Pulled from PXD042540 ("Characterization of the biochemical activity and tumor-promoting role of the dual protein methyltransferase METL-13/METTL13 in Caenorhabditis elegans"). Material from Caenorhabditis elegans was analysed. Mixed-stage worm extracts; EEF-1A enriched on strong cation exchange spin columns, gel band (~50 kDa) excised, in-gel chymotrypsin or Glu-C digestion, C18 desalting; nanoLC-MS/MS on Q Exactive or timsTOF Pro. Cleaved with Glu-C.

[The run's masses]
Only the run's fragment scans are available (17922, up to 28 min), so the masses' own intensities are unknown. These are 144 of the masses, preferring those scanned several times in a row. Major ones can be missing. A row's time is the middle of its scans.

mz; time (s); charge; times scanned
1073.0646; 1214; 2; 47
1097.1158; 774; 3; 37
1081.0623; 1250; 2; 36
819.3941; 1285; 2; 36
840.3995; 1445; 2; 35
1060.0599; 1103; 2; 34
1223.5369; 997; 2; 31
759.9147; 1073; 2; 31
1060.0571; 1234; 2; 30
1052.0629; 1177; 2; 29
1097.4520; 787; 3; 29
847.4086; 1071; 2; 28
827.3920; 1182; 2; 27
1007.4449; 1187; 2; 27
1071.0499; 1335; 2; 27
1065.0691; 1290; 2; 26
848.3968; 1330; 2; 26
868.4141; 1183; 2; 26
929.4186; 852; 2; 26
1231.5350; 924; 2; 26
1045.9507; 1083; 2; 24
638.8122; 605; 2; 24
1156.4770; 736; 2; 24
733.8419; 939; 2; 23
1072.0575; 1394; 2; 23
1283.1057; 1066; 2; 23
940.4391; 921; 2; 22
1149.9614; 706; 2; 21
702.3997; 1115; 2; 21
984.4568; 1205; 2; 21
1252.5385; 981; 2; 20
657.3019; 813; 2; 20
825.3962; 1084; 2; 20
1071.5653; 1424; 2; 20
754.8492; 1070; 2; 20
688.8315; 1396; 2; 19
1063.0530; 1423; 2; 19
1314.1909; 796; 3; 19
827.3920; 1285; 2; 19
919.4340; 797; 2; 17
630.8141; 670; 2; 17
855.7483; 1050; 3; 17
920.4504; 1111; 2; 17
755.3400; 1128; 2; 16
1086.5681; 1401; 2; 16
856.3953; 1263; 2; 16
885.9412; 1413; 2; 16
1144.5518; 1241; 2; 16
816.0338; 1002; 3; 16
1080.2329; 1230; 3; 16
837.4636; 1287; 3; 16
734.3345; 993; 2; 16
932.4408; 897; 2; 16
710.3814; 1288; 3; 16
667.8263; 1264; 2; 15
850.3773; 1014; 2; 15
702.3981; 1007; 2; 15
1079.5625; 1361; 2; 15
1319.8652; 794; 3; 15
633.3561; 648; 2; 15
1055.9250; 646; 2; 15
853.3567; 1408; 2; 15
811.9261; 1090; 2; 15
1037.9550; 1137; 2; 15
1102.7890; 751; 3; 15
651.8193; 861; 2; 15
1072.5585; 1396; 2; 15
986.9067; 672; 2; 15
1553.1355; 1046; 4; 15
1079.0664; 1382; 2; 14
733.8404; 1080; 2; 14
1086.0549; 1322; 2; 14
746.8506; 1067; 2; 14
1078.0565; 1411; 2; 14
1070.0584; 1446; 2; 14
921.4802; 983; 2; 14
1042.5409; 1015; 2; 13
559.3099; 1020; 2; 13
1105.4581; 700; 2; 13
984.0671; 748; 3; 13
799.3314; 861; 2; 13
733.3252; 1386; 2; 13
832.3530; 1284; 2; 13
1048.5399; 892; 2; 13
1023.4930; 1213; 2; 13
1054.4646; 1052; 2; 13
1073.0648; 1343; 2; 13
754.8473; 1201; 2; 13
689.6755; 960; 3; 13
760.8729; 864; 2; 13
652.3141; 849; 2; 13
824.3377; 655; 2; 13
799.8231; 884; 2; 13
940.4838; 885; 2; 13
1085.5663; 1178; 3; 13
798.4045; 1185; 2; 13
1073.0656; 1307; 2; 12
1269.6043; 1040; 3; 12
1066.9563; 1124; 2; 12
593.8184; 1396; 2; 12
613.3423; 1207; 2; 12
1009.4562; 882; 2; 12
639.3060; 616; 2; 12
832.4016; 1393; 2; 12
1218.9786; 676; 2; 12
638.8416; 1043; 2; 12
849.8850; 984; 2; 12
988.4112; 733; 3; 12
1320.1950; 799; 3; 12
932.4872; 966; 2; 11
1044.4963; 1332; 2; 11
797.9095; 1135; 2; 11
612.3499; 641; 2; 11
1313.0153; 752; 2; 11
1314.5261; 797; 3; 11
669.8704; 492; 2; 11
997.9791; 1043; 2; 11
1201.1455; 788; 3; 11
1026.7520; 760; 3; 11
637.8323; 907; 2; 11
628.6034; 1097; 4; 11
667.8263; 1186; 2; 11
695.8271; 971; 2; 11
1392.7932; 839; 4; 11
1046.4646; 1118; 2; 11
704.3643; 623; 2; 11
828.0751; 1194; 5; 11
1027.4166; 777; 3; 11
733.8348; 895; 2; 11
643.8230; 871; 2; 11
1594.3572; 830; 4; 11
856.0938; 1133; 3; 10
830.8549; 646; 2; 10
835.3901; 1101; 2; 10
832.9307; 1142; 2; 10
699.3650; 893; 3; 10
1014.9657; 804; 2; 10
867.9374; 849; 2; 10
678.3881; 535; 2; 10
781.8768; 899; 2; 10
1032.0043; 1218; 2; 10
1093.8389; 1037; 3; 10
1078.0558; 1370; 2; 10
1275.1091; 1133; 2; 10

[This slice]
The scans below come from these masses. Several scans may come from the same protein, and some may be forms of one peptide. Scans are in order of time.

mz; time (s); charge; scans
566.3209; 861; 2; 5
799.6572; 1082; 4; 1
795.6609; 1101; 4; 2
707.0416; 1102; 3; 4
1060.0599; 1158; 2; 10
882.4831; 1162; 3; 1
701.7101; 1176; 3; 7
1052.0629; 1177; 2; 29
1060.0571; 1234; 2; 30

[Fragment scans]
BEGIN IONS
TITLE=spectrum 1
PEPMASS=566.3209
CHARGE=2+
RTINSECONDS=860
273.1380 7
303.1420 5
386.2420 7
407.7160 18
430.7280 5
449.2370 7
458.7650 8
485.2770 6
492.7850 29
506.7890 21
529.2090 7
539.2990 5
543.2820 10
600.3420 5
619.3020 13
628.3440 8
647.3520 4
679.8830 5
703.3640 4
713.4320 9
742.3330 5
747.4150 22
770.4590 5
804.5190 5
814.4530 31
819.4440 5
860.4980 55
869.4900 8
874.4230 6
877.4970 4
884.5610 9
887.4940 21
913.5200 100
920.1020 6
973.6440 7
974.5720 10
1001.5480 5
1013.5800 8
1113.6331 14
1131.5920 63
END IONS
Peptide call: TGIIKPGM[Oxidation]VVT
Chance of being right: 90%
Other possibilities: TGIIKP[Oxidation]GMVVT (5%)
Too few site-determining ions to place the modification firmly.
Fragment ions for the first candidate: b9 (913.5200), y8 (860.4980), b8 (814.4530), y7 (747.4150), b10(2+) (506.7890), y6 (619.3020), y10-NH3 (1013.5800)

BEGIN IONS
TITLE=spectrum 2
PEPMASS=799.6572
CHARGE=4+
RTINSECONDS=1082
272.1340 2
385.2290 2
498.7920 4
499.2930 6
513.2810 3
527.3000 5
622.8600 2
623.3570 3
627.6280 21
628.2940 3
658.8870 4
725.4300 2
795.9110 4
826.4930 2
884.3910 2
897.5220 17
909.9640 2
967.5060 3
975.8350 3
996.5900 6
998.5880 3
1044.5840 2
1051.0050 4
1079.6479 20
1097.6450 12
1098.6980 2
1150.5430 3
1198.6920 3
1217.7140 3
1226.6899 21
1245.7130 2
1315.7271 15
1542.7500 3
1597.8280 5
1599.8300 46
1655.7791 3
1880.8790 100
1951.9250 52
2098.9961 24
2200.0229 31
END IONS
Peptide call: TGIIKPGMVVTFAPQNVTTEVKSVEM[Oxidation]HHE
Chance of being right: 60%
Fragment ions: y16 (1880.8790), y17 (1951.9250), y19 (2200.0229), y18 (2098.9961), b12-H2O (1226.6899), y16(3+) (627.6280), b11-H2O (1079.6479), b9 (897.5220), b13 (1315.7271), b11 (1097.6450), b10 (996.5900), b10(2+) (498.7920), y14 (1655.7791), b12(2+) (622.8600)

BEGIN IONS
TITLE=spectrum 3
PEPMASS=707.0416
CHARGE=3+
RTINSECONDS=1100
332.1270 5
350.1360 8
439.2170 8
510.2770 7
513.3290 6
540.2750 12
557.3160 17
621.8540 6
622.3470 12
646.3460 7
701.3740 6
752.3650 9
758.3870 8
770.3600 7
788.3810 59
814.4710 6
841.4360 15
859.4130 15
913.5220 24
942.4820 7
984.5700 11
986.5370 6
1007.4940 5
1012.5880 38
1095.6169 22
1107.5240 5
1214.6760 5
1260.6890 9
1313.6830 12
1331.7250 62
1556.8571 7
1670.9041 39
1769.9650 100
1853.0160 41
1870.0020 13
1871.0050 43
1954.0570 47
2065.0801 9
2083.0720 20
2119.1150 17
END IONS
Peptide call: TGIIKPGM[Oxidation]VVTFAPQNVTTE
Chance of being right: 95%
Fragment ions: b17 (1769.9650), b13 (1331.7250), y7 (788.3810), b19-H2O (1954.0570), b18 (1871.0050), b18-H2O (1853.0160), b16 (1670.9041), b10 (1012.5880), b9 (913.5220), b11-H2O (1095.6169), b11(2+) (557.3160), prec (2119.1150), y8 (859.4130), b12-NH3(2+) (622.3470), PQNVT internal (540.2750), b12 (1260.6890), b15 (1556.8571), y7-H2O (770.3600), prec-NH3(3+) (701.3740), b19(2+) (986.5370), b12-H2O(2+) (621.8540), y10 (1107.5240)

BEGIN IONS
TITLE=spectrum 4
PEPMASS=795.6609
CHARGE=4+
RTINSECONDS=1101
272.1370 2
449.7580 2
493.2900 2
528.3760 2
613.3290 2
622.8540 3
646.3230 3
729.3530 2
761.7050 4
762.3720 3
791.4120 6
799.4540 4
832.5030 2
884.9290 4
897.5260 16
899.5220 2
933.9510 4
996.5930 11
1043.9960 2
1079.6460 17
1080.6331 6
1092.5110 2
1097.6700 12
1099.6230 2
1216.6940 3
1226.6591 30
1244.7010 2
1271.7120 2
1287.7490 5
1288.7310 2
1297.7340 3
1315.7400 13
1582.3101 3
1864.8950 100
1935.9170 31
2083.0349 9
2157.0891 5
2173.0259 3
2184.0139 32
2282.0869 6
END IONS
Peptide call: TGIIKPGMVVTFAPQNVTTEVKSVEMHHE
Chance of being right: 60%
Fragment ions: y16 (1864.8950), y19 (2184.0139), y17 (1935.9170), b11-H2O (1079.6460), b9 (897.5260), b13 (1315.7400), b10 (996.5930), prec-NH3(4+) (791.4120), b11-NH3 (1080.6331), a13 (1287.7490), y20(3+) (761.7050), b13-H2O (1297.7340), b12(2+) (622.8540), b12 (1244.7010), y19(2+) (1092.5110)

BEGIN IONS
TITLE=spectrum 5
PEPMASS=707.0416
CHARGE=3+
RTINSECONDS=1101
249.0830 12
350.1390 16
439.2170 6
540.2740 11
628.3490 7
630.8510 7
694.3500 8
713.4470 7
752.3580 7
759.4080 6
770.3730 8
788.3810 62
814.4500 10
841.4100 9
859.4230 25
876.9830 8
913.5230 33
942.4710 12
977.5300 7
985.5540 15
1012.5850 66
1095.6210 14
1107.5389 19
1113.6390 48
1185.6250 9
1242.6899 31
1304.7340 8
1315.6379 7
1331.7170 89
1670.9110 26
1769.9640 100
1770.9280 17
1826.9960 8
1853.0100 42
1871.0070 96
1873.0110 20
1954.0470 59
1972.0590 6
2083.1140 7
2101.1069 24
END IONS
The same precursor as scan 3 and at about the same time. Shared peaks include scan 3's b10, b13, b16, b17, b18, y7, y8 and y10.
Peptide call: TGIIKPGM[Oxidation]VVTFAPQNVTTE
Chance of being right: 95%
Fragment ions: b17 (1769.9640), b18 (1871.0070), b13 (1331.7170), b10 (1012.5850), y7 (788.3810), b19-H2O (1954.0470), b11 (1113.6390), b18-H2O (1853.0100), b9 (913.5230), b12-H2O (1242.6899), b16 (1670.9110), y8 (859.4230), y10 (1107.5389), b11-H2O (1095.6210), b8 (814.4500), y8-H2O (841.4100), y7-H2O (770.3730), b17-NH3(2+) (876.9830), b12(2+) (630.8510), b19-H2O(2+) (977.5300), b19 (1972.0590)

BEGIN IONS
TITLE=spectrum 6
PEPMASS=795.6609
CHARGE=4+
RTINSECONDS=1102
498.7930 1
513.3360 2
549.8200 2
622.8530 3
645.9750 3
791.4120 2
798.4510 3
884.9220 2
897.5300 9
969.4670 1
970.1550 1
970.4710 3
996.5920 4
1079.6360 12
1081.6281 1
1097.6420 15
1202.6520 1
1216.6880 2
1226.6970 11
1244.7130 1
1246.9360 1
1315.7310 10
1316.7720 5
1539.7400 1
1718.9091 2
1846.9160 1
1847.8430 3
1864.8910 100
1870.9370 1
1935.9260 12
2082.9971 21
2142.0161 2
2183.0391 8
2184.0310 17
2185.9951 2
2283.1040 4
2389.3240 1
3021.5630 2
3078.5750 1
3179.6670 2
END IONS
Peptide call: TGIIKPGMVVTFAPQNVTTEVKSVEMHHE
Chance of being right: 90%
Fragment ions: y16 (1864.8910), y18 (2082.9971), y19 (2184.0310), b11 (1097.6420), b11-H2O (1079.6360), y17 (1935.9260), b12-H2O (1226.6970), b13 (1315.7310), b9 (897.5300), y20 (2283.1040), b10 (996.5920), y17(3+) (645.9750), b8 (798.4510), b12(2+) (622.8530), y16-NH3 (1847.8430), b5 (513.3360), prec-NH3(4+) (791.4120), y27 (3021.5630), y28 (3078.5750), y26(3+) (970.1550), b10(2+) (498.7930), b12 (1244.7130)

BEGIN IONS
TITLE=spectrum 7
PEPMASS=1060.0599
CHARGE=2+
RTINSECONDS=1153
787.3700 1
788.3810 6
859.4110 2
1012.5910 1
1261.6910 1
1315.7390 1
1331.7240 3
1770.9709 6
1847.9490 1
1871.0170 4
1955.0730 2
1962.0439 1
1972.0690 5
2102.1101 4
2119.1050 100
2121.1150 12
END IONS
Same neutral mass as scan 3, at another charge. Shared peaks include that scan's b10, b13, b18, y7 and y8.
Peptide call: TGIIKPGM[Oxidation]VVTFAPQNVTTE
Chance of being right: 85%
Fragment ions: prec (2119.1050), y7 (788.3810), b19 (1972.0690), b18 (1871.0170), b13 (1331.7240), y8 (859.4110), b10 (1012.5910), y17 (1847.9490)

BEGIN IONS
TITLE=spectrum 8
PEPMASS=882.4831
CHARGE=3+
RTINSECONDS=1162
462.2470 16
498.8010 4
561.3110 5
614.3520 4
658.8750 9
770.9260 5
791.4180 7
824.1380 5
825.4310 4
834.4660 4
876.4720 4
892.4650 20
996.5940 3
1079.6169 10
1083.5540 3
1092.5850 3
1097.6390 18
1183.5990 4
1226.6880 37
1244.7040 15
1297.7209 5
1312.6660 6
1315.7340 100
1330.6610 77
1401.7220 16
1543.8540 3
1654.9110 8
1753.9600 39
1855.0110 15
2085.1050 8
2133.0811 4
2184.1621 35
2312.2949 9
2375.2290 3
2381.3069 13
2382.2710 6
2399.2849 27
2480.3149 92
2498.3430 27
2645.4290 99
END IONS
Compared with scan 6, the neutral mass is about 534.19 Da lighter. Recurring here: scan 6's b10, b10(2+), b11, b12 and b13. Moved by the same mass: that scan's y17 to 1401.7220 (y13 here).
Peptide call: TGIIKPGMVVTFAPQNVTTEVKSVE
Chance of being right: 99%
Fragment ions: b13 (1315.7340), prec (2645.4290), b24-H2O (2480.3149), y12 (1330.6610), b17 (1753.9600), b12-H2O (1226.6880), b21 (2184.1621), b24 (2498.3430), b23 (2399.2849), y8 (892.4650), b11 (1097.6390), y4 (462.2470), y13 (1401.7220), b12 (1244.7040), b18 (1855.0110), b23-H2O (2381.3069), b11-H2O (1079.6169), b22 (2312.2949), b20 (2085.1050), b16 (1654.9110), y7 (791.4180), b23-NH3 (2382.2710), y12-H2O (1312.6660), b15(2+) (770.9260), b13-H2O (1297.7209), b12-NH3(2+) (614.3520), y20 (2133.0811), prec-H2O(3+) (876.4720), b10(2+) (498.8010), y15(2+) (825.4310), b21(2+) (1092.5850), b10 (996.5940)

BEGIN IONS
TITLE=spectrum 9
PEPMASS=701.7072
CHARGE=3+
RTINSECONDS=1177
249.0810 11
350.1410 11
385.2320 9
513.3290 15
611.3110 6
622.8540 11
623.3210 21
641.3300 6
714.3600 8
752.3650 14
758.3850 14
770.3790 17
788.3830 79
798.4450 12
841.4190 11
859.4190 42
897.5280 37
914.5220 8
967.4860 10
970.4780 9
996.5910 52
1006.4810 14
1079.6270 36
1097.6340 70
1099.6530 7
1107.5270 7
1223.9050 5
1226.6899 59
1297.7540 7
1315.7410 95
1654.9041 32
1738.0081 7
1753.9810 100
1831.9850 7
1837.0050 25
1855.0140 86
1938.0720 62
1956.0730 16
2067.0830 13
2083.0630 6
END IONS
Relative to scan 3, this peptide measures about 16.00 Da lighter. Recurring here: that scan's y7, y8 and y10. Shifted by that mass: that scan's b9 to 897.5280, b10 to 996.5910, b13 to 1315.7410, b16 to 1654.9041, b17 to 1753.9810.
Peptide call: TGIIKPGMVVTFAPQNVTTE
Chance of being right: 99%
Fragment ions: b17 (1753.9810), b13 (1315.7410), b18 (1855.0140), y7 (788.3830), b11 (1097.6340), b19-H2O (1938.0720), b12-H2O (1226.6899), b10 (996.5910), y8 (859.4190), b9 (897.5280), b11-H2O (1079.6270), b16 (1654.9041), b18-H2O (1837.0050), y7-H2O (770.3790), b19 (1956.0730), y9 (1006.4810), b8 (798.4450), y8-H2O (841.4190), b12(2+) (622.8540), b13-H2O (1297.7540), y17 (1831.9850), y10 (1107.5270), PQNVTT internal (641.3300)

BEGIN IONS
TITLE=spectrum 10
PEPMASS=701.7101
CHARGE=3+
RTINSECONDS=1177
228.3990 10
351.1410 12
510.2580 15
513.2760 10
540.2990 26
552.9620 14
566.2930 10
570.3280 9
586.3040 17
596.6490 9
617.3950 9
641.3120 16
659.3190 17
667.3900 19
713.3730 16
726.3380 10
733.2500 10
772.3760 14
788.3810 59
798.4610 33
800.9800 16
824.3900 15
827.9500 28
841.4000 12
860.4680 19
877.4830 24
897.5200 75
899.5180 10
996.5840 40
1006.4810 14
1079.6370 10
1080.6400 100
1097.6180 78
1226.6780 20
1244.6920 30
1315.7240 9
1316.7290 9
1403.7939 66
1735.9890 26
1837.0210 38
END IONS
The same precursor as scan 9 and at about the same time. Recurring here: that scan's b8, b9, b10, b11, b13, y7 and y9.
Peptide call: TGIIKPGMVVTFAPQNVTTE
Chance of being right: 90%
Fragment ions: b11 (1097.6180), b9 (897.5200), y7 (788.3810), b10 (996.5840), b18-H2O (1837.0210), b8 (798.4610), b12 (1244.6920), b16(2+) (827.9500), b17-H2O (1735.9890), b17(2+) (877.4830), b12-H2O (1226.6780), y9 (1006.4810), y8-H2O (841.4000), b11-H2O (1079.6370), b13 iso1 (1316.7290), b13 (1315.7240)

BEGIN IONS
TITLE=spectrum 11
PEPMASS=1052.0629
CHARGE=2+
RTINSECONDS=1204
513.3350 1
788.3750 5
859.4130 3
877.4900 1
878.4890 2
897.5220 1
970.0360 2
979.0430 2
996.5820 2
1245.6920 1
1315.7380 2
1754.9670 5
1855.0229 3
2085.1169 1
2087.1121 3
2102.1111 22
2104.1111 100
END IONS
Same neutral mass as scan 10, at another charge and at about the same time. The peaks in common include scan 10's b9, b10, b13, b17(2+) and y7.
Peptide call: TGIIKPGMVVTFAPQNVTTE
Chance of being right: 90%
Fragment ions: y7 (788.3750), y8 (859.4130), b18 (1855.0229), b13 (1315.7380), b10 (996.5820), b19-NH3(2+) (970.0360), b17(2+) (877.4900), b5 (513.3350), b9 (897.5220)

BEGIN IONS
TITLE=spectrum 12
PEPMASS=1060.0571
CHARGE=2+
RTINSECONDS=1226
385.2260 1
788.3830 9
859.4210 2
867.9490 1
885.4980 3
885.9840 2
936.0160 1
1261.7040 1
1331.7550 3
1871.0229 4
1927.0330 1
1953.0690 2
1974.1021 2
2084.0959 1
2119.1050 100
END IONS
The same neutral mass as scan 3, in a different charge state, but 2 min later. The peaks in common include scan 3's b18, y7 and y8.
Peptide call: TGIIKPGM[Oxidation]VVTFAPQNVTTE
Chance of being right: 85%
Fragment ions: y7 (788.3830), b18 (1871.0229), b17(2+) (885.4980), b13 (1331.7550), y8 (859.4210), y16(2+) (867.9490), b18(2+) (936.0160)

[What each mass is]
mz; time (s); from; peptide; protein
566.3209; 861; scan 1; TGIIKPGM[Oxidation]VVT (site uncertain); eef-1A.1
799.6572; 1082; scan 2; TGIIKPGMVVTFAPQNVTTEVKSVEM[Oxidation]HHE (uncertain); eef-1A.1, if the peptide is right
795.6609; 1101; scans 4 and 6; TGIIKPGMVVTFAPQNVTTEVKSVEMHHE; eef-1A.1
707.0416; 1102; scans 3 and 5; TGIIKPGM[Oxidation]VVTFAPQNVTTE; eef-1A.1
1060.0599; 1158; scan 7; TGIIKPGM[Oxidation]VVTFAPQNVTTE; eef-1A.1
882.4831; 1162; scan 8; TGIIKPGMVVTFAPQNVTTEVKSVE; eef-1A.1
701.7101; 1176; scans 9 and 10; TGIIKPGMVVTFAPQNVTTE; eef-1A.1
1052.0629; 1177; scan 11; TGIIKPGMVVTFAPQNVTTE; eef-1A.1
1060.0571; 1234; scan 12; TGIIKPGM[Oxidation]VVTFAPQNVTTE; eef-1A.1

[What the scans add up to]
- Scans 1, 3, 5, 6, 7, 8, 9, 10, 11 and 12: 4 peptides of Elongation factor 1-alpha (eef-1A.1, P53013). These scans cover residues 269-297 of its 463 residues. Scans 2 and 4 may belong here too.